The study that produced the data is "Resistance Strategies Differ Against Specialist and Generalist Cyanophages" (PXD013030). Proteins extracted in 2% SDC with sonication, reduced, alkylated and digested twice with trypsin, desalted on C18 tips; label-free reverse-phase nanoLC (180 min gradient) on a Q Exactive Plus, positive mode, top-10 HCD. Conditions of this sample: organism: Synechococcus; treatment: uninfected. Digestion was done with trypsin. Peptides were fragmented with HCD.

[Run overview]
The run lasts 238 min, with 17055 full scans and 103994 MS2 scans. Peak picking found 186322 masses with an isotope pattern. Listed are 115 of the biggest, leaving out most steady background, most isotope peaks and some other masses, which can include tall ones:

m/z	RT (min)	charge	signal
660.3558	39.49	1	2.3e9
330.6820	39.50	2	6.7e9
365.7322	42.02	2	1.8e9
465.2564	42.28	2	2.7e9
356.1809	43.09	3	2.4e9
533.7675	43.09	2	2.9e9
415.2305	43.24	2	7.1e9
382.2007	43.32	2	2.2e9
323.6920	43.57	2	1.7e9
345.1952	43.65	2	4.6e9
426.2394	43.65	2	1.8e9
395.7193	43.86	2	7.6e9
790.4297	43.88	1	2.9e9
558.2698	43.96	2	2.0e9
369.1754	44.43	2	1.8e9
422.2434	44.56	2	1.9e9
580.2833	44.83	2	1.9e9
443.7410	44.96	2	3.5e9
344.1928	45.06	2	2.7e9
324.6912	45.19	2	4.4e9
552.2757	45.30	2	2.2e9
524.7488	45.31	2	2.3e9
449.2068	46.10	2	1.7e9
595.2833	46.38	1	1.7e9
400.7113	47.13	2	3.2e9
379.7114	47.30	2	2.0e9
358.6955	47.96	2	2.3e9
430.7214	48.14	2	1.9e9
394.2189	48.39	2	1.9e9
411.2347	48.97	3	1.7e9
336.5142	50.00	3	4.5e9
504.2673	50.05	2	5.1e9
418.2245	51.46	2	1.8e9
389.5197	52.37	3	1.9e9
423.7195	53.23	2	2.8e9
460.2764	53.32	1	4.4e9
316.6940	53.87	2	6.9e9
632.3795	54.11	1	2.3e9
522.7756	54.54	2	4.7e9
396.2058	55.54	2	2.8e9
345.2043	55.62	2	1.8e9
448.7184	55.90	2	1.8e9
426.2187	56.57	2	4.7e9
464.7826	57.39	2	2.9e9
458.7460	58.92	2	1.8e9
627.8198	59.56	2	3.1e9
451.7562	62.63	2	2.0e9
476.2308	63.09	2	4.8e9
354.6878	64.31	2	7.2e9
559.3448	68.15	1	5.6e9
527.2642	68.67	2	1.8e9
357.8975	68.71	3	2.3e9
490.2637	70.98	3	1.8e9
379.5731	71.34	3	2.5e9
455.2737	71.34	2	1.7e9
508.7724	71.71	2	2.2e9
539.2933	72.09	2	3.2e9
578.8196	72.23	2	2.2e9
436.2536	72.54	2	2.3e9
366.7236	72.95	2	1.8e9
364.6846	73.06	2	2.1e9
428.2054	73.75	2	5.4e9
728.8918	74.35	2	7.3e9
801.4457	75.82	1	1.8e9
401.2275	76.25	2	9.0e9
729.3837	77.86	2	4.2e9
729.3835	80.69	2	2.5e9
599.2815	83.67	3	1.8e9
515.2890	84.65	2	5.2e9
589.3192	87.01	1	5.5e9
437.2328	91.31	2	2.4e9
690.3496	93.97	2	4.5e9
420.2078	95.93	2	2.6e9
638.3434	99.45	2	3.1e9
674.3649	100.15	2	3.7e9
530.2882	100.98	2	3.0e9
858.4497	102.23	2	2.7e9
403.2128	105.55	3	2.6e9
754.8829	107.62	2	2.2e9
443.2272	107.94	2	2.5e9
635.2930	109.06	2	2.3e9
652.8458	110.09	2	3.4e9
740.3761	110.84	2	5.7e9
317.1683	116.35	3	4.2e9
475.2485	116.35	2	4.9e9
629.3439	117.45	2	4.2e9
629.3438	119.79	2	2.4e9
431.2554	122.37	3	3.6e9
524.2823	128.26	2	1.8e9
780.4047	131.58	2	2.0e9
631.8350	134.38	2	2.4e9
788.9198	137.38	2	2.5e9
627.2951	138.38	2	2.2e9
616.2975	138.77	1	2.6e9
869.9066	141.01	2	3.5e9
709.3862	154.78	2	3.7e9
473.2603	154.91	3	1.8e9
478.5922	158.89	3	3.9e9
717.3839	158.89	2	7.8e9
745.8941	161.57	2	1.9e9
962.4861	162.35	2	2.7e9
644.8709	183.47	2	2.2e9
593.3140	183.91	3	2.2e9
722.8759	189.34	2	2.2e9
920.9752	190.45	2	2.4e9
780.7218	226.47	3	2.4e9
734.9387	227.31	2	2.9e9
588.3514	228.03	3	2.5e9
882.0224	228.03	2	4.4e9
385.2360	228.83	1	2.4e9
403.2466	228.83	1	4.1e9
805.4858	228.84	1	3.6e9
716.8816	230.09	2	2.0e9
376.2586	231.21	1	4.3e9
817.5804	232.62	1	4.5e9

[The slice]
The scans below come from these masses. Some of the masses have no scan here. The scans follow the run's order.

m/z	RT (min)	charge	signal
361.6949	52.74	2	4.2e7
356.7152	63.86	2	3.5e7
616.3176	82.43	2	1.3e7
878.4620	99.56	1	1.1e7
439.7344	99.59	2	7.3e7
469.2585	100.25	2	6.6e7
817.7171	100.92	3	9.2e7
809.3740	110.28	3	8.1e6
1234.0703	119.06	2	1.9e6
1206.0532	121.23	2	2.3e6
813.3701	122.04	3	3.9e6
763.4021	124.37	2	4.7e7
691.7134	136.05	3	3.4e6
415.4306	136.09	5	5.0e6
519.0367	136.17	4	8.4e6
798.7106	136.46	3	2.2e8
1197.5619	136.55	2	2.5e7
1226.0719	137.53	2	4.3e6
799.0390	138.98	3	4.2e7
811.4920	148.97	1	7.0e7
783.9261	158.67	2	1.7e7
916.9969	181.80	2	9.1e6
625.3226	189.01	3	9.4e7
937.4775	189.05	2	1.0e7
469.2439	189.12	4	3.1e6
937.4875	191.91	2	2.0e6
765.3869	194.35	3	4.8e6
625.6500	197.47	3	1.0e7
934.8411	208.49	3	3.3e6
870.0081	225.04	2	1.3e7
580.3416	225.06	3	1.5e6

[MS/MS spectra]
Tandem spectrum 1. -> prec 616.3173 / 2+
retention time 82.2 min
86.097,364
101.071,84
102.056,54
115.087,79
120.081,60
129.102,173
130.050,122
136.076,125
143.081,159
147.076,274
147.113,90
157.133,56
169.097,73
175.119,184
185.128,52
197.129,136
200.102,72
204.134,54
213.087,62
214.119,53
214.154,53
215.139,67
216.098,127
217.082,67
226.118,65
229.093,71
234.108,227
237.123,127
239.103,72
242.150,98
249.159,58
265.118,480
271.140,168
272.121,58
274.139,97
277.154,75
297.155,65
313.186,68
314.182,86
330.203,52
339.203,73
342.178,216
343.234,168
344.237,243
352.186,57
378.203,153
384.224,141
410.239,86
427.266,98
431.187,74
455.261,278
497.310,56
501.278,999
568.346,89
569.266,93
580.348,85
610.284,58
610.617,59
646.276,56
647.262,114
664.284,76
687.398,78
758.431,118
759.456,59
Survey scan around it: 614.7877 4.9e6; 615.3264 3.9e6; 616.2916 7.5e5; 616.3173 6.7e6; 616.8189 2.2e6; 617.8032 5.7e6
Assigned peaks:
| m/z | ion |
|---|---|
| 147.076 | y1 |
| 234.108 | y2 |
| 664.284 | y6 |
| 143.081 | b2 |
| 214.119 | b3 |
| 271.140 | b4 |
| 342.178 | b5 |
| 455.261 | b6 |
| 568.346 | b7 |
| 130.050 | y1-17 |
| 216.098 | y2-18 |
| 217.082 | y2-17 |
| 431.187 | y4-18 |
| 646.276 | y6-18 |
| 647.262 | y6-17 |
| 115.087 | a2 |
| 314.182 | a5 |
| 427.266 | a6 |
| 200.102 | internal-AAG |
| 242.150 | internal-GAL |
| 313.186 | internal-AGAL |
| 86.097 | immonium L/I |
| 101.071 | immonium Q |
Possible identities:
#1 AAAGALITNTNSQ - 99%

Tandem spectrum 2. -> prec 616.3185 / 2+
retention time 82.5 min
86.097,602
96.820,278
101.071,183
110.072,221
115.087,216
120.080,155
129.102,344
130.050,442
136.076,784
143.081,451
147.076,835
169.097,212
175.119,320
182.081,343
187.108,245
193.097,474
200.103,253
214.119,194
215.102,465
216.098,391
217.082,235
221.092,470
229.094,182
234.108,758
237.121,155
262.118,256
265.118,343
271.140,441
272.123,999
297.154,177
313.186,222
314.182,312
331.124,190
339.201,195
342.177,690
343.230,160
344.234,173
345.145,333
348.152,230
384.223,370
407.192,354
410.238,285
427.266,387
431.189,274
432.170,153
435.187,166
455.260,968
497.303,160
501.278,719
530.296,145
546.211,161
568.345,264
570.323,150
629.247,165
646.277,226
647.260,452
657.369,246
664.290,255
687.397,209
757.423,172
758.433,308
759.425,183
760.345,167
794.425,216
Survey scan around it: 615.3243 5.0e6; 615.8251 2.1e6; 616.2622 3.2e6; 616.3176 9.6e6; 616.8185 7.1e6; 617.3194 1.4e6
The same precursor as scan 1 and at about the same time. Shared peaks include scan 1's b3, b4, b5, b6, b7, y1, y2 and y6.
Assigned peaks:
| m/z | ion |
|---|---|
| 147.076 | y1 |
| 234.108 | y2 |
| 348.152 | y3 |
| 664.290 | y6 |
| 143.081 | b2 |
| 214.119 | b3 |
| 271.140 | b4 |
| 342.177 | b5 |
| 455.260 | b6 |
| 568.345 | b7 |
| 130.050 | y1-17 |
| 216.098 | y2-18 |
| 217.082 | y2-17 |
| 331.124 | y3-17 |
| 431.189 | y4-18 |
| 432.170 | y4-17 |
| 546.211 | y5-17 |
| 646.277 | y6-18 |
| 647.260 | y6-17 |
| 760.345 | y7-17 |
| 115.087 | a2 |
| 314.182 | a5 |
| 427.266 | a6 |
| 200.103 | internal-AAG |
| 313.186 | internal-AGAL |
| 86.097 | immonium L/I |
| 101.071 | immonium Q |
Possible identities:
#1 AAAGALITNTNSQ - 99%

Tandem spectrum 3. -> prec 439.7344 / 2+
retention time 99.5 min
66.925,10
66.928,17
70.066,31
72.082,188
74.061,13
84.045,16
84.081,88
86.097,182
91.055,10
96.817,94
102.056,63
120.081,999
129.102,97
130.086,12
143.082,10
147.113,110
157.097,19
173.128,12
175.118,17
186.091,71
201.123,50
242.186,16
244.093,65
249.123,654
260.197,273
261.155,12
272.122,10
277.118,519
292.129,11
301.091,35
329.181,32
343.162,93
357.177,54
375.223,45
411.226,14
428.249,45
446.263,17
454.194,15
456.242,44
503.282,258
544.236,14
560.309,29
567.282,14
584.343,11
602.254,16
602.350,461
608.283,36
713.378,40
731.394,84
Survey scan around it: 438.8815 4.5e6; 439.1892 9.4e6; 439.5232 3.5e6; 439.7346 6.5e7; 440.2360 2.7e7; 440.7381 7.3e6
Assigned peaks:
| m/z | ion |
|---|---|
| 147.113 | y1 |
| 260.197 | y2 |
| 375.223 | y3 |
| 446.263 | y4 |
| 503.282 | y5 |
| 602.350 | y6 |
| 731.394 | y7 |
| 277.118 | b2 |
| 129.102 | y1-18 |
| 130.086 | y1-17 |
| 242.186 | y2-18 |
| 428.249 | y4-18 |
| 584.343 | y6-18 |
| 713.378 | y7-18 |
| 249.123 | a2 |
| 157.097 | internal-VG |
| 244.093 | internal-GAD |
| 343.162 | internal-VGAD |
| 357.177 | internal-EVGA |
| 72.082 | immonium V |
| 84.045 | immonium E-18 |
| 84.081 | immonium K-17 |
| 86.097 | immonium L/I |
| 102.056 | immonium E |
| 120.081 | immonium F |
Possible identities:
#1 FEVGADLK - 99%

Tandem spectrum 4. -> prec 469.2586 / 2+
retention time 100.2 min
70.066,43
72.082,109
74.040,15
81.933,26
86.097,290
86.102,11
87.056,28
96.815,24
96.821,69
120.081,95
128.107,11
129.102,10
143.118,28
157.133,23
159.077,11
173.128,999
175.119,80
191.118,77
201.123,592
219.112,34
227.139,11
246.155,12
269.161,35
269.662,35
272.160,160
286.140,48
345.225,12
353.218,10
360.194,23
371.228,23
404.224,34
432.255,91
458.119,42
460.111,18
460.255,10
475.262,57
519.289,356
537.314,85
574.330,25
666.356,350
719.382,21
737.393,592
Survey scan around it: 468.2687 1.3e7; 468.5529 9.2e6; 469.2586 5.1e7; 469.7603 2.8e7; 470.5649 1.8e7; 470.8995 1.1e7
Assigned peaks: -
Possible identities: unidentified

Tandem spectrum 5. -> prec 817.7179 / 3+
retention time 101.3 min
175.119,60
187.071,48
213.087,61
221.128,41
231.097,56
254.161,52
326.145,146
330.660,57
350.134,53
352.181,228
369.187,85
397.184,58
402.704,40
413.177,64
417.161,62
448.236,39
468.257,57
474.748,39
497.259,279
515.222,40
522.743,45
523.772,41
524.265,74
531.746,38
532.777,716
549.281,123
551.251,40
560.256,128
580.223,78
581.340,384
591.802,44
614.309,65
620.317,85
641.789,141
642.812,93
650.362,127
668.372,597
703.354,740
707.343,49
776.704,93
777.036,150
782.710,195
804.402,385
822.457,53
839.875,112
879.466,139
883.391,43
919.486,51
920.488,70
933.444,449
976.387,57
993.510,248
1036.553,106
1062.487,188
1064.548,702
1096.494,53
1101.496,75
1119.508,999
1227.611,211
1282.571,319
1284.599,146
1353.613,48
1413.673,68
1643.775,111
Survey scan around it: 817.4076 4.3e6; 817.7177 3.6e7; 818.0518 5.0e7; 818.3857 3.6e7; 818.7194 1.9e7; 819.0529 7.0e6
Assigned peaks: -
Possible identities: unknown

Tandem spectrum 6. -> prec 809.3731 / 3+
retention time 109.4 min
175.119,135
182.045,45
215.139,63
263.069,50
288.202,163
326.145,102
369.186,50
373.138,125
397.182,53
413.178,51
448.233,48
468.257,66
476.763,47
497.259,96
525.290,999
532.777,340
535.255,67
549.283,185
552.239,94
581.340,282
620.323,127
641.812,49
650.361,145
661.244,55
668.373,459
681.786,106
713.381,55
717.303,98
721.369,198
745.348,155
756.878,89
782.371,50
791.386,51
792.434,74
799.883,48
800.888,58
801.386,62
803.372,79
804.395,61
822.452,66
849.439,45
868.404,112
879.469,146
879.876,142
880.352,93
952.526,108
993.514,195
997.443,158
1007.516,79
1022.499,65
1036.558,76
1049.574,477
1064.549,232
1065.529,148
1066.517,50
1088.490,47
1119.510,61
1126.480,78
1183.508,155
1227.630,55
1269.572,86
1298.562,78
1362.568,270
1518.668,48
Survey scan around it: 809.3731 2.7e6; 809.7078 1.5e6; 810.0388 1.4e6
Assigned peaks:
| m/z | ion |
|---|---|
| 175.119 | y1 |
| 288.202 | y2 |
| 448.233 | y3 |
| 549.283 | y4 |
| 620.323 | y5 |
| 721.369 | y6 |
| 1362.568 | y11 |
| 681.786 | y11^2 |
| 717.303 | y12^2 |
| 879.876 | y16^2 |
| 369.186 | b3 |
| 468.257 | b4 |
| 581.340 | b5 |
| 668.373 | b6 |
| 822.452 | b8 |
| 879.469 | b9 |
| 993.514 | b10 |
| 497.259 | b10^2 |
| 1064.549 | b11 |
| 532.777 | b11^2 |
| 650.361 | b6-18 |
| 1036.558 | a11 |
| 803.372 | prec-18^3 |
| 326.145 | internal-PGGN |
| 397.182 | internal-PGGNA |
Possible identities:
#1 RPDVISPGGNAYGEEM[Dioxidation]TATC[Carbamidomethyl]LR - 85%
#2 other - 15%

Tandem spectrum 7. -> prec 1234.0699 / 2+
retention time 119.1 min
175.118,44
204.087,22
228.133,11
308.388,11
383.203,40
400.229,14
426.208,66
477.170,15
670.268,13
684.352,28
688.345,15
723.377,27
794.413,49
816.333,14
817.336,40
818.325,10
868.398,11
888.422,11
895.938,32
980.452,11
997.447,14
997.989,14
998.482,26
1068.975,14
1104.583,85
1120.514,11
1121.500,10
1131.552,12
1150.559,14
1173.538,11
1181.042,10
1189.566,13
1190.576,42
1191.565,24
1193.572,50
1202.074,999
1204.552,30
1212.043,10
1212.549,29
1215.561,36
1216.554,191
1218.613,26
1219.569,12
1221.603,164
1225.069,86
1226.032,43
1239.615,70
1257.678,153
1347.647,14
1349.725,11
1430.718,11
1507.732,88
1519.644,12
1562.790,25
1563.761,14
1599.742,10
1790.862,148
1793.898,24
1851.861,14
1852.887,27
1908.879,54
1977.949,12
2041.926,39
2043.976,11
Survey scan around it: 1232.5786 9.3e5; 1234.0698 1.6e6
Assigned peaks:
| m/z | ion |
|---|---|
| 175.118 | y1 |
| 868.398 | y7 |
| 997.447 | y8 |
| 2041.926 | y19 |
| 426.208 | b3 |
| 1599.742 | b15 |
| 1202.074 | prec-64^2 |
| 1225.069 | prec-18^2 |
Possible identities:
#1 [Carbamidomethyl]-RPDVISPGGNAYGEEM[Oxidation]TATC[Carbamidomethyl]LR - 30%
#2 RPD[Carbamidomethyl]VISPGGNAYGEEM[Oxidation]TATC[Carbamidomethyl]LR - 10%
#3 other - 60%

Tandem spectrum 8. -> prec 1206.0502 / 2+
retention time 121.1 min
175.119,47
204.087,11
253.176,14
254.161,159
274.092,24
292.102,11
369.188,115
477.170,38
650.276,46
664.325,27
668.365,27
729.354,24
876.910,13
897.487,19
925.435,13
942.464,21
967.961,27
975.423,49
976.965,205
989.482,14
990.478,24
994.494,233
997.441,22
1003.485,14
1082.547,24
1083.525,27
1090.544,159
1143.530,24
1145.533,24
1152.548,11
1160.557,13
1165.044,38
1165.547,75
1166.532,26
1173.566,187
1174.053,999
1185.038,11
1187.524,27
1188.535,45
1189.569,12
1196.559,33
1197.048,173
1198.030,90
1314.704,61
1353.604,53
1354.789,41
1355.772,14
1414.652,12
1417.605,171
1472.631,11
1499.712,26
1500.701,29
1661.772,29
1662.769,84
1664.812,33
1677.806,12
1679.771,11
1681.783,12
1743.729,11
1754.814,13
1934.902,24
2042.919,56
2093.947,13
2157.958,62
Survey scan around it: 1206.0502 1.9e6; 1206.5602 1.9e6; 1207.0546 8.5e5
Against scan 6, this peptide measures about 15.01 Da lighter. Recurring here: scan 6's b3, b6 and y1.
Assigned peaks:
| m/z | ion |
|---|---|
| 175.119 | y1 |
| 997.441 | y8 |
| 1417.605 | y12 |
| 1743.729 | y16 |
| 2042.919 | y19 |
| 2157.958 | y20 |
| 254.161 | b2 |
| 369.188 | b3 |
| 668.365 | b6 |
| 994.494 | b10 |
| 1414.652 | b14 |
| 1353.604 | y12-64 |
| 2093.947 | y20-64 |
| 1174.053 | prec-64^2 |
| 1197.048 | prec-18^2 |
Possible identities:
#1 RPDVISPGGN[Deamidated]AYGEEM[Oxidation]TATC[Carbamidomethyl]LR - 75%
#2 other - 25%

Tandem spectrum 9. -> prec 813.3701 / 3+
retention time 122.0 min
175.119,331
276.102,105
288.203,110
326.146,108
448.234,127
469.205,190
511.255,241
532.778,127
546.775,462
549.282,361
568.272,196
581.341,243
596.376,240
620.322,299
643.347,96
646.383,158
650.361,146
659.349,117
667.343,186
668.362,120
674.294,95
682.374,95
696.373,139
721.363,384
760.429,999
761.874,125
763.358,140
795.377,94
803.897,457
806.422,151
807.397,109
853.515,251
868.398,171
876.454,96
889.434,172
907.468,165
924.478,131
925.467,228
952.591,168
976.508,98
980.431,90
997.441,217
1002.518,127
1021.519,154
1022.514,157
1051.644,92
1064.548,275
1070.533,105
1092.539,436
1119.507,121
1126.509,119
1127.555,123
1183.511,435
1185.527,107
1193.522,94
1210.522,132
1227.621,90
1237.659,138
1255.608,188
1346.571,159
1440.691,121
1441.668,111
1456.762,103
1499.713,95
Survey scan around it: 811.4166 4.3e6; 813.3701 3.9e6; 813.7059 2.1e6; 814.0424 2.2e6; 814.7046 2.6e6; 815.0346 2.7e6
Compared with scan 6, this peptide measures about 11.99 Da heavier. Shared peaks include scan 6's b5, y1, y2, y3, y4, y5 and y6.
Assigned peaks:
| m/z | ion |
|---|---|
| 175.119 | y1 |
| 288.203 | y2 |
| 448.234 | y3 |
| 549.282 | y4 |
| 620.322 | y5 |
| 721.363 | y6 |
| 868.398 | y7 |
| 997.441 | y8 |
| 1183.511 | y10 |
| 1346.571 | y11 |
| 581.341 | b5 |
| 696.373 | b6 |
| 907.468 | b9 |
| 1021.519 | b10 |
| 511.255 | b10^2 |
| 1092.539 | b11 |
| 546.775 | b11^2 |
| 1255.608 | b12 |
| 1441.668 | b14 |
| 980.431 | y8-17 |
| 1119.507 | y10-64 |
| 1064.548 | a11 |
| 326.146 | internal-PGGN |
| 1022.514 | b10 isotope |
Possible identities:
#1 RPDVIS[Formyl]PGGNAYGEEM[Oxidation]TATC[Carbamidomethyl]LR - 65%
#2 other - 35%

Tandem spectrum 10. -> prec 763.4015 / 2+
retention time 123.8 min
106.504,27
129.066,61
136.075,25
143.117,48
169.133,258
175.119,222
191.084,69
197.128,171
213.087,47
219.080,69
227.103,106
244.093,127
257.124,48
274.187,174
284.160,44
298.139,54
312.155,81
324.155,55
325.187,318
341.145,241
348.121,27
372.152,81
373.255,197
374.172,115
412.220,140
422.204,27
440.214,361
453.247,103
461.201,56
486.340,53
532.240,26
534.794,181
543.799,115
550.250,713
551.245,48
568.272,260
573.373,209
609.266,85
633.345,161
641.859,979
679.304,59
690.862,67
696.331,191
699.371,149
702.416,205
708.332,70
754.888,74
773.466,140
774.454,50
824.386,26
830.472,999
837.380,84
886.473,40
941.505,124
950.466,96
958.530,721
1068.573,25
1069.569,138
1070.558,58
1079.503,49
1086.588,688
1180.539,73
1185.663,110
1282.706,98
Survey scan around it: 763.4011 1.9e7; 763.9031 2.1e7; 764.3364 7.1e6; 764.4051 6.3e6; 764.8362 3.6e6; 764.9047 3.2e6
Assigned peaks:
| m/z | ion |
|---|---|
| 175.119 | y1 |
| 274.187 | y2 |
| 373.255 | y3 |
| 486.340 | y4 |
| 573.373 | y5 |
| 702.416 | y6 |
| 830.472 | y8 |
| 958.530 | y9 |
| 1086.588 | y10 |
| 543.799 | y10^2 |
| 1185.663 | y11 |
| 1282.706 | y12 |
| 641.859 | y12^2 |
| 699.371 | y13^2 |
| 129.066 | b2 |
| 244.093 | b3 |
| 341.145 | b4 |
| 440.214 | b5 |
| 568.272 | b6 |
| 696.331 | b7 |
| 824.386 | b9 |
| 941.505 | y9-17 |
| 1068.573 | y10-18 |
| 1069.569 | y10-17 |
| 534.794 | y10-18^2 |
| 633.345 | y12-17^2 |
| 690.862 | y13-17^2 |
| 422.204 | b5-18 |
| 551.245 | b6-17 |
| 679.304 | b7-17 |
| 412.220 | a5 |
| 754.888 | prec-17^2 |
| 169.133 | internal-PV-28 |
| 197.128 | internal-PV |
| 213.087 | internal-DP |
| 257.124 | internal-QQ |
| 312.155 | internal-DPV |
| 325.187 | internal-PVQ |
| 453.247 | internal-PVQQ |
Possible identities:
#1 GADPVQQGAESIVVR - 99%
Further peaks fit a co-eluting peptide: SMETELEVTEGM[Oxidation]R (2+, m/z 764.34): b2 219.080, b3 348.121, y5 609.266, y6 708.332, y7 837.380, y8 950.466, y9 1079.503

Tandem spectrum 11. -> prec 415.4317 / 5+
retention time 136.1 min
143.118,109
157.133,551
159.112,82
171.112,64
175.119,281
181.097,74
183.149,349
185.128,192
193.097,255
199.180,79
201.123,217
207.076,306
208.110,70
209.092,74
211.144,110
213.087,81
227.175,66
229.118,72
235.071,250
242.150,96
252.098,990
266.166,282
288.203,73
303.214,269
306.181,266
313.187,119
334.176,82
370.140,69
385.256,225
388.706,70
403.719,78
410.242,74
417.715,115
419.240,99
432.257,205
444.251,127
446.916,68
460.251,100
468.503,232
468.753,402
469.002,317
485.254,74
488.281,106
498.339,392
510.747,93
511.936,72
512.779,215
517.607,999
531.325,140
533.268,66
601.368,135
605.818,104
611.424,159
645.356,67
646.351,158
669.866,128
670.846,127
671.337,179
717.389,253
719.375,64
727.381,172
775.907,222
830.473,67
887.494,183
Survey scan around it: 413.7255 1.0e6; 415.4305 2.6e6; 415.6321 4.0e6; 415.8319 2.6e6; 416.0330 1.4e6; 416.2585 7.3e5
Assigned peaks:
| m/z | ion |
|---|---|
| 175.119 | y1 |
| 303.214 | y2 |
| 432.257 | y3 |
| 531.325 | y4 |
| 266.166 | y4^2 |
| 646.351 | y5 |
| 717.389 | y6 |
| 830.473 | y7 |
| 887.494 | y8 |
| 444.251 | y8^2 |
| 512.779 | y9^2 |
| 605.818 | y10^2 |
| 669.866 | y11^2 |
| 446.916 | y11^3 |
| 727.381 | y12^2 |
| 485.254 | y12^3 |
| 775.907 | y13^2 |
| 517.607 | y13^3 |
| 185.128 | b2 |
| 313.187 | b3 |
| 410.242 | b4 |
| 157.133 | a2 |
| 143.118 | internal-GL-28 |
| 171.112 | internal-GL |
| 183.149 | internal-PL-28 |
| 201.123 | internal-VE-28 |
| 211.144 | internal-PL |
| 213.087 | internal-PD |
| 229.118 | internal-VE |
| 242.150 | internal-LQ |
Possible identities:
#1 ALQPLPDKWHGLADVEKR - 99%

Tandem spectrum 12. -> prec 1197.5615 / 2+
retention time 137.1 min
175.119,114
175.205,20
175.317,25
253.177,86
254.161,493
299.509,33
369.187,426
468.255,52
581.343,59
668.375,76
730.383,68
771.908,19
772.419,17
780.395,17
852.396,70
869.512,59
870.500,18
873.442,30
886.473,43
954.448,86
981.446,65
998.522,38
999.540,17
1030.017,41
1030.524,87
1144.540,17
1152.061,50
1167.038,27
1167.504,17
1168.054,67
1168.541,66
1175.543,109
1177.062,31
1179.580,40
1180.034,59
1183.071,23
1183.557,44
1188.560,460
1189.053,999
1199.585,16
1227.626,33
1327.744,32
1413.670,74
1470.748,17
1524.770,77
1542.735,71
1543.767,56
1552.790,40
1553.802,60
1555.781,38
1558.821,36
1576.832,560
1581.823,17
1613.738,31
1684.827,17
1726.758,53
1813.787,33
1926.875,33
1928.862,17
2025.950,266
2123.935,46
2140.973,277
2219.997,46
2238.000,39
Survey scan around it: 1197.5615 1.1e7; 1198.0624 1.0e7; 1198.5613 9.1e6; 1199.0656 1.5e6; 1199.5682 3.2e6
Relative to scan 6, the neutral mass is about 31.99 Da lighter. Recurring here: that scan's b3, b4, b5, b6 and y1.
Assigned peaks:
| m/z | ion |
|---|---|
| 175.119 | y1 |
| 852.396 | y7 |
| 981.446 | y8 |
| 1167.504 | y10 |
| 1726.758 | y16 |
| 1813.787 | y17 |
| 1926.875 | y18 |
| 2025.950 | y19 |
| 2140.973 | y20 |
| 2238.000 | y21 |
| 254.161 | b2 |
| 369.187 | b3 |
| 468.255 | b4 |
| 581.343 | b5 |
| 668.375 | b6 |
| 1227.626 | b12 |
| 1413.670 | b14 |
| 1542.735 | b15 |
| 2219.997 | b21 |
| 2123.935 | y20-17 |
| 1928.862 | b19-18 |
| 1188.560 | prec-18^2 |
| 1189.053 | prec-17^2 |
Possible identities:
#1 RPDVISPGGNAYGEEMTATC[Carbamidomethyl]LR - 90%

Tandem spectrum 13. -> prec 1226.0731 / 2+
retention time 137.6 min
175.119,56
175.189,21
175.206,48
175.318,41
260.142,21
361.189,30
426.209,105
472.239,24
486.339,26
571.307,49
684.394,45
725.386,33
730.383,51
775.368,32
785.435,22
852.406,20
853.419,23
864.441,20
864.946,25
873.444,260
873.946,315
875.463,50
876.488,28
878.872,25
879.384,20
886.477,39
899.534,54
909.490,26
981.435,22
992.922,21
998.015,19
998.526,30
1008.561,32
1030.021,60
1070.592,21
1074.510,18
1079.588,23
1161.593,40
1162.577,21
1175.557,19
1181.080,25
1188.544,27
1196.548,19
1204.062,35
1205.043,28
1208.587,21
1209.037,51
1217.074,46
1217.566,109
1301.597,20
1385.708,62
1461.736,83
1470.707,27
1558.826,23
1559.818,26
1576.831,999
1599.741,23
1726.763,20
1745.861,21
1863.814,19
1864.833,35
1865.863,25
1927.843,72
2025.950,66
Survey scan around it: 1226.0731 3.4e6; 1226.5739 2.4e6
Assigned peaks:
| m/z | ion |
|---|---|
| 175.119 | y1 |
| 852.406 | y7 |
| 981.435 | y8 |
| 1726.763 | y16 |
| 2025.950 | y19 |
| 426.209 | b3 |
| 725.386 | b6 |
| 1470.707 | b14 |
| 1599.741 | b15 |
| 1217.074 | prec-18^2 |
| 1217.566 | prec-17^2 |
Possible identities:
#1 [Carbamidomethyl]-RPDVISPGGNAYGEEMTATC[Carbamidomethyl]LR - 30%
#2 RPD[Carbamidomethyl]VISPGGNAYGEEMTATC[Carbamidomethyl]LR - 5%
#3 other - 65%

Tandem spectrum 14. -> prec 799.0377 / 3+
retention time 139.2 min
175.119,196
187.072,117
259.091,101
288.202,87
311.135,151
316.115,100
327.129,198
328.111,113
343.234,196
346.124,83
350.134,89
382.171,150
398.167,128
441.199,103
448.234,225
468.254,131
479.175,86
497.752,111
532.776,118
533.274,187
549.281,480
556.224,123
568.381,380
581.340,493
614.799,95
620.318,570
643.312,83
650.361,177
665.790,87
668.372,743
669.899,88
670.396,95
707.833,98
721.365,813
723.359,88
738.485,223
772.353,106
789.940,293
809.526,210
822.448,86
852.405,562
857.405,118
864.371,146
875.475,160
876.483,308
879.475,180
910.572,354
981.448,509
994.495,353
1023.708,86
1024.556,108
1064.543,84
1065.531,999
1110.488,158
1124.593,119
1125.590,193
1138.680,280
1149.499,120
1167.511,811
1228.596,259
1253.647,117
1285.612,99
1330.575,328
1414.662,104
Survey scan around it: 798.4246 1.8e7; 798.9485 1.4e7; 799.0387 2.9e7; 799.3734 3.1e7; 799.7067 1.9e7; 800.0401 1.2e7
Compared with scan 12, the neutral mass is about 0.98 Da heavier. Recurring here: scan 12's b4, b5, b6, y1, y7, y8 and y10. Shifted by that mass: scan 12's b12 to 1228.596, b14 to 1414.662.
Assigned peaks:
| m/z | ion |
|---|---|
| 175.119 | y1 |
| 288.202 | y2 |
| 448.234 | y3 |
| 549.281 | y4 |
| 620.318 | y5 |
| 721.365 | y6 |
| 852.405 | y7 |
| 981.448 | y8 |
| 1110.488 | y9 |
| 1167.511 | y10 |
| 1330.575 | y11 |
| 665.790 | y11^2 |
| 864.371 | y16^2 |
| 468.254 | b4 |
| 581.340 | b5 |
| 668.372 | b6 |
| 822.448 | b8 |
| 879.475 | b9 |
| 994.495 | b10 |
| 497.752 | b10^2 |
| 1065.531 | b11 |
| 533.274 | b11^2 |
| 1228.596 | b12 |
| 614.799 | b12^2 |
| 1285.612 | b13 |
| 643.312 | b13^2 |
| 1414.662 | b14 |
| 707.833 | b14^2 |
| 772.353 | b15^2 |
| 1149.499 | y10-18 |
| 650.361 | b6-18 |
| 187.072 | internal-N[Deamidated]A |
| 259.091 | internal-EE |
| 316.115 | internal-GEE |
| 327.129 | internal-PGGN[Deamidated] |
| 350.134 | internal-N[Deamidated]AY |
| 398.167 | internal-PGGN[Deamidated]A |
| 479.175 | internal-YGEE |
Possible identities:
#1 RPDVISPGGN[Deamidated]AYGEEMTATC[Carbamidomethyl]LR - 99%

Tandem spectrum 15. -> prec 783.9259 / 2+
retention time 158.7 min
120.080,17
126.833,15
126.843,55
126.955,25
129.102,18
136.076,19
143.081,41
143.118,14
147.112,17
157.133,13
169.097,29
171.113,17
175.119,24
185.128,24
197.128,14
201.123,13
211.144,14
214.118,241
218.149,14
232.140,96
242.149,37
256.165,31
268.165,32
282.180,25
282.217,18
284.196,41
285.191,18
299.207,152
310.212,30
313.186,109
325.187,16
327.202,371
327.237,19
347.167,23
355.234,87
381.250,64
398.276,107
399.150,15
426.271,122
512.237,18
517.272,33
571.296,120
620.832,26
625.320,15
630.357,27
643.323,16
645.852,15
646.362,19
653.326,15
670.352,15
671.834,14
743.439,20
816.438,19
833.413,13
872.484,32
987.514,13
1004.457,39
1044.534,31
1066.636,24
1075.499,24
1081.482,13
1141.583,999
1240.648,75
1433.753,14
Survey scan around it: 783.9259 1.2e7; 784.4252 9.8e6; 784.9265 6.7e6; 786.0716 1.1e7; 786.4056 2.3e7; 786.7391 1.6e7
Assigned peaks:
| m/z | ion |
|---|---|
| 175.119 | y1 |
| 232.140 | y2 |
| 347.167 | y3 |
| 517.272 | y5 |
| 630.357 | y6 |
| 743.439 | y7 |
| 872.484 | y8 |
| 987.514 | y9 |
| 1044.534 | y10 |
| 1141.583 | y11 |
| 571.296 | y11^2 |
| 1240.648 | y12 |
| 620.832 | y12^2 |
| 143.081 | b2 |
| 214.118 | b3 |
| 327.202 | b4 |
| 426.271 | b5 |
| 299.207 | a4 |
| 398.276 | a5 |
| 143.118 | internal-AV-28 |
| 157.133 | internal-AL-28 |
| 171.113 | internal-AV |
| 185.128 | internal-AL |
| 197.128 | internal-VP |
| 256.165 | internal-AAL |
| 284.196 | internal-ALV |
| 310.212 | internal-LVP |
| 355.234 | internal-AALV |
| 381.250 | internal-ALVP |
| 399.150 | internal-PGDE |
| 512.237 | internal-PGDEL |
| 625.320 | internal-PGDELI |
Possible identities:
#1 AAALVPGDELIAVDGR - 99%

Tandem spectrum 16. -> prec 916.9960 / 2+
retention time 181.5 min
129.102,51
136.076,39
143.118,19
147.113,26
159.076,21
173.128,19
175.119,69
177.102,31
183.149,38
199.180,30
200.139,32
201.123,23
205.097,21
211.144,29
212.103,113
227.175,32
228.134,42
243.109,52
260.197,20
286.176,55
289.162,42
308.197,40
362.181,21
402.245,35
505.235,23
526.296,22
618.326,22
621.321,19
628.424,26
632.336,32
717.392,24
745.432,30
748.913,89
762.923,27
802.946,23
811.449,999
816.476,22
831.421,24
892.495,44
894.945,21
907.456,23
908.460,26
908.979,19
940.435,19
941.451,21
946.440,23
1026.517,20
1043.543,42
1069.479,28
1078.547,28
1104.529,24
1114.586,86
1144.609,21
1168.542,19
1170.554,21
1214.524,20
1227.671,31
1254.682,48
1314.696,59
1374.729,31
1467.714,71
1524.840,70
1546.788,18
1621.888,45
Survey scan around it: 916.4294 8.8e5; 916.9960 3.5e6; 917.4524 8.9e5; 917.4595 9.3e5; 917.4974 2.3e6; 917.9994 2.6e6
Assigned peaks:
| m/z | ion |
|---|---|
| 175.119 | y1 |
| 289.162 | y3 |
| 402.245 | y4 |
| 1043.543 | y10 |
| 1114.586 | y11 |
| 1227.671 | y12 |
| 1314.696 | y13 |
| 1524.840 | y15 |
| 762.923 | y15^2 |
| 1621.888 | y16 |
| 811.449 | y16^2 |
| 212.103 | b2 |
| 1026.517 | y10-17 |
| 173.128 | internal-IS-28 |
| 183.149 | internal-PI-28 |
| 199.180 | internal-LI-28 |
| 201.123 | internal-IS |
| 211.144 | internal-PI |
| 227.175 | internal-LI |
| 228.134 | internal-IGG |
| 308.197 | internal-PPI |
Possible identities:
#1 PNPPISLAQGDDLIIGGR - 99%

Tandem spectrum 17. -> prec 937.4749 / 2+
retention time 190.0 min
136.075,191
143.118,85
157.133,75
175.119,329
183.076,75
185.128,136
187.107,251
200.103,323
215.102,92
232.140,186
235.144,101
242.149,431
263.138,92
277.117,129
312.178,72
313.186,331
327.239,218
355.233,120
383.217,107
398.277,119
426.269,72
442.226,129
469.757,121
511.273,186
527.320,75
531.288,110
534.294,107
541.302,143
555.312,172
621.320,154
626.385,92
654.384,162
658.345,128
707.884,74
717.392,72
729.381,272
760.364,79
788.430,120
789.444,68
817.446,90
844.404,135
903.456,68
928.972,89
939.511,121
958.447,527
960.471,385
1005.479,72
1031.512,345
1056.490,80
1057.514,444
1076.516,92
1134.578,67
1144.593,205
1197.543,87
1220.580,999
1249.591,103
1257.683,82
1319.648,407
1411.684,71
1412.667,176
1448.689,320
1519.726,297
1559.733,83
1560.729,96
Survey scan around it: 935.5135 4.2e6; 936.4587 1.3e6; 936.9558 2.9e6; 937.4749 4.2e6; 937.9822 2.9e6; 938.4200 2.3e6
Assigned peaks:
| m/z | ion |
|---|---|
| 175.119 | y1 |
| 312.178 | y2 |
| 383.217 | y3 |
| 511.273 | y5 |
| 658.345 | y6 |
| 729.381 | y7 |
| 844.404 | y8 |
| 958.447 | y9 |
| 1057.514 | y10 |
| 1220.580 | y11 |
| 1319.648 | y12 |
| 1448.689 | y13 |
| 1519.726 | y14 |
| 760.364 | y14^2 |
| 185.128 | b2 |
| 242.149 | b3 |
| 355.233 | b4 |
| 426.269 | b5 |
| 555.312 | b6 |
| 654.384 | b7 |
| 817.446 | b8 |
| 157.133 | a2 |
| 327.239 | a4 |
| 398.277 | a5 |
| 527.320 | a6 |
| 626.385 | a7 |
| 789.444 | a8 |
| 928.972 | prec-17^2 |
| 200.103 | internal-GAA |
| 235.144 | internal-VY-28 |
| 263.138 | internal-VY |
| 313.186 | internal-AGLA |
| 136.075 | immonium Y |
Possible identities:
#1 LAGLAEVYVNDAFGAAHR - 90%

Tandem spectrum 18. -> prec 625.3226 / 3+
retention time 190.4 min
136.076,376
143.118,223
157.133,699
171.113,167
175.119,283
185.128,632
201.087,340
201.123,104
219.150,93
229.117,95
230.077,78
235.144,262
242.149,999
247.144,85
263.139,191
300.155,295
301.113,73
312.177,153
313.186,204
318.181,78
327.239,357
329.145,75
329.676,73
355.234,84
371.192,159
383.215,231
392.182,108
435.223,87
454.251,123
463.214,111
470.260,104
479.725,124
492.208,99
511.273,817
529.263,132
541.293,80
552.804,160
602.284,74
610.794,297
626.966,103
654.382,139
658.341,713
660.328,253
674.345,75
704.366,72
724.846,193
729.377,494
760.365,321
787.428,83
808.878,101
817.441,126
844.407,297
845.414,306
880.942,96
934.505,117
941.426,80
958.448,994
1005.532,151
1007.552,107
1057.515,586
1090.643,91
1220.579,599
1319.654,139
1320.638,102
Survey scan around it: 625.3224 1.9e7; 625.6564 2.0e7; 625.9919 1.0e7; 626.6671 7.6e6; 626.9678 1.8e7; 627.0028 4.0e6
Same neutral mass as scan 17, at another charge and at about the same time. The peaks in common include scan 17's y6, y7, y8, y9, y10, y11, y12 and y14^2.
Assigned peaks:
| m/z | ion |
|---|---|
| 175.119 | y1 |
| 312.177 | y2 |
| 383.215 | y3 |
| 454.251 | y4 |
| 511.273 | y5 |
| 658.341 | y6 |
| 329.676 | y6^2 |
| 729.377 | y7 |
| 844.407 | y8 |
| 958.448 | y9 |
| 479.725 | y9^2 |
| 1057.515 | y10 |
| 529.263 | y10^2 |
| 1220.579 | y11 |
| 610.794 | y11^2 |
| 1319.654 | y12 |
| 660.328 | y12^2 |
| 724.846 | y13^2 |
| 760.365 | y14^2 |
| 845.414 | y16^2 |
| 880.942 | y17^2 |
| 185.128 | b2 |
| 242.149 | b3 |
| 355.234 | b4 |
| 654.382 | b7 |
| 817.441 | b8 |
| 941.426 | y9-17 |
| 602.284 | y11-17^2 |
| 157.133 | a2 |
| 327.239 | a4 |
| 143.118 | internal-GL-28 |
| 171.113 | internal-GL |
| 201.087 | internal-AE |
| 201.123 | internal-EV-28 |
| 229.117 | internal-EV |
| 230.077 | internal-ND |
| 235.144 | internal-VY-28 |
| 263.139 | internal-VY |
| 300.155 | internal-AEV |
| 301.113 | internal-NDA |
| 313.186 | internal-AGLA |
| 329.145 | internal-VND |
| 371.192 | internal-GLAE |
| 392.182 | internal-EVY |
| 492.208 | internal-YVND |
| 136.076 | immonium Y |
Possible identities:
#1 LAGLAEVYVNDAFGAAHR - 99%

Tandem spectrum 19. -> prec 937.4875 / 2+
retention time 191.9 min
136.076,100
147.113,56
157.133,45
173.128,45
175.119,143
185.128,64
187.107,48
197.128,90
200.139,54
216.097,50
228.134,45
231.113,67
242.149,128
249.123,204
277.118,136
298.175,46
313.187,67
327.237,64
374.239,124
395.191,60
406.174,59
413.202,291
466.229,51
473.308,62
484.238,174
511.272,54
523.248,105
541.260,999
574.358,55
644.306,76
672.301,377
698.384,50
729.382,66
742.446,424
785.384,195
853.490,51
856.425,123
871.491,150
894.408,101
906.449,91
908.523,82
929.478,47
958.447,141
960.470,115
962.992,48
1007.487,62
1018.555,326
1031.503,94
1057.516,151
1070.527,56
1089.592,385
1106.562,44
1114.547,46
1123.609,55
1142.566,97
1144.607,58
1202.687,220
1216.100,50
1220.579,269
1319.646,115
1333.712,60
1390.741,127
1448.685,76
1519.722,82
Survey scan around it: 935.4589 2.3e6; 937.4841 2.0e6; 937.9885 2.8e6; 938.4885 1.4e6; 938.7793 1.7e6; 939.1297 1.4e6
Same neutral mass as scan 18, at another charge, but 2 min later. The peaks in common include that scan's b3, y1, y5, y7, y9, y10, y11 and y12.
Assigned peaks:
| m/z | ion |
|---|---|
| 175.119 | y1 |
| 511.272 | y5 |
| 729.382 | y7 |
| 958.447 | y9 |
| 1057.516 | y10 |
| 1220.579 | y11 |
| 1319.646 | y12 |
| 1448.685 | y13 |
| 1519.722 | y14 |
| 185.128 | b2 |
| 242.149 | b3 |
| 157.133 | a2 |
| 136.076 | immonium Y |
Possible identities:
#1 LAGLAEVYVNDAFGAAHR - 90%

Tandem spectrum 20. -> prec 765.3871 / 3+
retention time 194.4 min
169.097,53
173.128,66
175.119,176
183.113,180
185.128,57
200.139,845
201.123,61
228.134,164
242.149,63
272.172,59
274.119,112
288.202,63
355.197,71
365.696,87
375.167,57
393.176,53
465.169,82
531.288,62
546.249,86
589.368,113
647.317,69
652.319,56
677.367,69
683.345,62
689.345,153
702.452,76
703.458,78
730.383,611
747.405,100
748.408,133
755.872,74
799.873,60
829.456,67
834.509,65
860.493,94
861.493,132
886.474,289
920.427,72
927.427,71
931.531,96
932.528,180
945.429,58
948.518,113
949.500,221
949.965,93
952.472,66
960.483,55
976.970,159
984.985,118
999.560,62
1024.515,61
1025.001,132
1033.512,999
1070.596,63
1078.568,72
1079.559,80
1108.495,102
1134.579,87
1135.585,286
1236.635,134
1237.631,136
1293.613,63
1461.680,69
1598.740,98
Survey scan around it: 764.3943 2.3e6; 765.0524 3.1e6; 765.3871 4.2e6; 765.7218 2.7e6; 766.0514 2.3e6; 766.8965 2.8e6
Assigned peaks:
| m/z | ion |
|---|---|
| 677.367 | y6 |
| 652.319 | b11^2 |
Possible identities:
#1 IHELEHLLSC[Carbamidomethyl]ANAQISAMQK at M+1 - 55%
#2 other - 45%

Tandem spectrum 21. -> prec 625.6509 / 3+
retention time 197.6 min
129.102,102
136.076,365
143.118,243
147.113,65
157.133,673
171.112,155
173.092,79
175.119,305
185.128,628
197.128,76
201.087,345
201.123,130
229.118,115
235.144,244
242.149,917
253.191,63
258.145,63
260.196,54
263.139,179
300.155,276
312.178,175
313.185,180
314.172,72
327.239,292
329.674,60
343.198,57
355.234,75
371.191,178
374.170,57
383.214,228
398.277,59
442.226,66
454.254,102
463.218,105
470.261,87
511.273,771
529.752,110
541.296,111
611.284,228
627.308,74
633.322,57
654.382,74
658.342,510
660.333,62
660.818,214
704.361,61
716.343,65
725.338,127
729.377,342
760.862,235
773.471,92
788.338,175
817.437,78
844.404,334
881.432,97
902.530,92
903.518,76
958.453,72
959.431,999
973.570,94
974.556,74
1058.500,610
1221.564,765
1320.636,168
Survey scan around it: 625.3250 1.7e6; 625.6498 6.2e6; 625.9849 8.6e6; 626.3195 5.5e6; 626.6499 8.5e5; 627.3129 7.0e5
Relative to scan 19, this peptide measures about 0.97 Da heavier. The peaks in common include scan 19's b2, b3, y1, y5 and y7. Shifted by that mass: scan 19's y9 to 959.431, y10 to 1058.500, y11 to 1221.564, y12 to 1320.636.
Assigned peaks:
| m/z | ion |
|---|---|
| 175.119 | y1 |
| 312.178 | y2 |
| 383.214 | y3 |
| 454.254 | y4 |
| 511.273 | y5 |
| 658.342 | y6 |
| 329.674 | y6^2 |
| 729.377 | y7 |
| 844.404 | y8 |
| 959.431 | y9 |
| 1058.500 | y10 |
| 529.752 | y10^2 |
| 1221.564 | y11 |
| 611.284 | y11^2 |
| 1320.636 | y12 |
| 660.818 | y12^2 |
| 725.338 | y13^2 |
| 760.862 | y14^2 |
| 881.432 | y17^2 |
| 185.128 | b2 |
| 242.149 | b3 |
| 355.234 | b4 |
| 654.382 | b7 |
| 817.437 | b8 |
| 157.133 | a2 |
| 327.239 | a4 |
| 143.118 | internal-GL-28 |
| 171.112 | internal-GL |
| 173.092 | internal-AE-28 |
| 201.087 | internal-AE |
| 201.123 | internal-EV-28 |
| 229.118 | internal-EV |
| 235.144 | internal-VY-28 |
| 263.139 | internal-VY |
| 300.155 | internal-AEV |
| 313.185 | internal-AGLA |
| 314.172 | internal-LAE |
| 371.191 | internal-GLAE |
| 463.218 | internal-AEVY |
| 136.076 | immonium Y |
Possible identities:
#1 LAGLAEVYVN[Deamidated]DAFGAAHR - 99%

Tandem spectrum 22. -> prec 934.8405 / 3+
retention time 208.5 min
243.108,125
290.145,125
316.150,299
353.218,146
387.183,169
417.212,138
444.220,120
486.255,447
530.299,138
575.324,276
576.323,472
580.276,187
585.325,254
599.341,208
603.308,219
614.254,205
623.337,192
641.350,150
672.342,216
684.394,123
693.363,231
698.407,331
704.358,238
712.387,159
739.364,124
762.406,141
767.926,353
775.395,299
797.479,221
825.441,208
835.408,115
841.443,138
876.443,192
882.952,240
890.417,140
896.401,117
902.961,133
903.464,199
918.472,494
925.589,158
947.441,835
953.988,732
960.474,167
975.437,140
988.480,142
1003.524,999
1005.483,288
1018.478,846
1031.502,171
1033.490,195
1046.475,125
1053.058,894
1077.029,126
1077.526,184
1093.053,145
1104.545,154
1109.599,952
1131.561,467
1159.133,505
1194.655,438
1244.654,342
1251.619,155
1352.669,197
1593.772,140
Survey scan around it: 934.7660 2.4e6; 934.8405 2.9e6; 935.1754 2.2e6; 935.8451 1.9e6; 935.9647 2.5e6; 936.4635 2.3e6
Assigned peaks:
| m/z | ion |
|---|---|
| 767.926 | y14^2 |
| 825.441 | y15^2 |
| 882.952 | y16^2 |
| 918.472 | y17^2 |
| 953.988 | y18^2 |
| 1003.524 | y19^2 |
| 1053.058 | y20^2 |
| 1109.599 | y21^2 |
| 1159.133 | y22^2 |
| 1194.655 | y23^2 |
| 316.150 | b3 |
| 486.255 | b5 |
| 585.325 | b6 |
| 698.407 | b7 |
| 797.479 | b8 |
Possible identities:
#1 VTDVAVLVVAADDGVRPQTLEAISHAR - 90%

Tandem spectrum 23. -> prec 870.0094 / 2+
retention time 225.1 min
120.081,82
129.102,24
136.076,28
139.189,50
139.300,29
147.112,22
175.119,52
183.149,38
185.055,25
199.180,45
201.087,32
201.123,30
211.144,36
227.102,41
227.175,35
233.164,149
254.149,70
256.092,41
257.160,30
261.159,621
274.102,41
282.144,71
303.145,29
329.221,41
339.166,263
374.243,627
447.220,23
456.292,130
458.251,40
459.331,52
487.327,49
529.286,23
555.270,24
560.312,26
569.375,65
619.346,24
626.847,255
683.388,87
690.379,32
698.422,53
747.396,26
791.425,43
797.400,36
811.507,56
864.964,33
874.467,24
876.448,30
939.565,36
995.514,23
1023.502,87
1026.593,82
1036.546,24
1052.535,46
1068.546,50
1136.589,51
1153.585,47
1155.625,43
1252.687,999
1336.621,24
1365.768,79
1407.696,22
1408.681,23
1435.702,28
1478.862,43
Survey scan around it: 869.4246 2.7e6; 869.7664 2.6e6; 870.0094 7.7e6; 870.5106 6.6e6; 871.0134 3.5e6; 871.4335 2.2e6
Assigned peaks:
| m/z | ion |
|---|---|
| 175.119 | y1 |
| 456.292 | y4 |
| 569.375 | y5 |
| 698.422 | y6 |
| 811.507 | y7 |
| 939.565 | y8 |
| 1026.593 | y9 |
| 1155.625 | y10 |
| 1252.687 | y11 |
| 626.847 | y11^2 |
| 1365.768 | y12 |
| 683.388 | y12^2 |
| 1478.862 | y13 |
| 261.159 | b2 |
| 374.243 | b3 |
| 487.327 | b4 |
| 233.164 | a2 |
| 459.331 | a4 |
| 183.149 | internal-LP-28 |
| 199.180 | internal-LL-28 |
| 211.144 | internal-LP |
| 227.102 | internal-PE |
| 227.175 | internal-LL |
| 120.081 | immonium F |
Possible identities:
#1 IFLLPESQLELPLAR - 99%
Further peaks fit a co-eluting peptide: AESDAQIFEAFAPWR (2+, m/z 869.42): b2 201.087, y3 458.251, y4 529.286, y6 747.396, y8 1023.502, y9 1136.589

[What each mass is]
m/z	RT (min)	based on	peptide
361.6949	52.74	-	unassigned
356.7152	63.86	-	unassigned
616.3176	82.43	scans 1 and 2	AAAGALITNTNSQ
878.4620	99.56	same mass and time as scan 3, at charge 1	FEVGADLK
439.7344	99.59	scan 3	FEVGADLK
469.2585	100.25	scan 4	unassigned
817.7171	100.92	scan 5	unassigned
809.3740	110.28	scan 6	RPDVISPGGNAYGEEM[Dioxidation]TATC[Carbamidomethyl]LR
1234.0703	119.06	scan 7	[Carbamidomethyl]-RPDVISPGGNAYGEEM[Oxidation]TATC[Carbamidomethyl]LR (only a guess)
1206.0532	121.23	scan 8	RPDVISPGGN[Deamidated]AYGEEM[Oxidation]TATC[Carbamidomethyl]LR (uncertain)
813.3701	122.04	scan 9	RPDVIS[Formyl]PGGNAYGEEM[Oxidation]TATC[Carbamidomethyl]LR (uncertain)
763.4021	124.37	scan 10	GADPVQQGAESIVVR
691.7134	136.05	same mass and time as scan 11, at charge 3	ALQPLPDKWHGLADVEKR
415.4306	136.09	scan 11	ALQPLPDKWHGLADVEKR
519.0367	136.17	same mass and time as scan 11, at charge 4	ALQPLPDKWHGLADVEKR
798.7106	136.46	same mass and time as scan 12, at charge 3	RPDVISPGGNAYGEEMTATC[Carbamidomethyl]LR
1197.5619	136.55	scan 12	RPDVISPGGNAYGEEMTATC[Carbamidomethyl]LR
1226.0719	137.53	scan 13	[Carbamidomethyl]-RPDVISPGGNAYGEEMTATC[Carbamidomethyl]LR (only a guess)
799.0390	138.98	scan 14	RPDVISPGGN[Deamidated]AYGEEMTATC[Carbamidomethyl]LR
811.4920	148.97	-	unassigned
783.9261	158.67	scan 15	AAALVPGDELIAVDGR
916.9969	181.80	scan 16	PNPPISLAQGDDLIIGGR
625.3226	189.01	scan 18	LAGLAEVYVNDAFGAAHR
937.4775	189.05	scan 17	LAGLAEVYVNDAFGAAHR
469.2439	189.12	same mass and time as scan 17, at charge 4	LAGLAEVYVNDAFGAAHR
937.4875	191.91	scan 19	LAGLAEVYVNDAFGAAHR
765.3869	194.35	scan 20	IHELEHLLSC[Carbamidomethyl]ANAQISAMQK at M+1 (uncertain)
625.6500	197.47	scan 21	LAGLAEVYVN[Deamidated]DAFGAAHR
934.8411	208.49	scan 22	VTDVAVLVVAADDGVRPQTLEAISHAR
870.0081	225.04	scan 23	IFLLPESQLELPLAR
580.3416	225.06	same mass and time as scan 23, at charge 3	IFLLPESQLELPLAR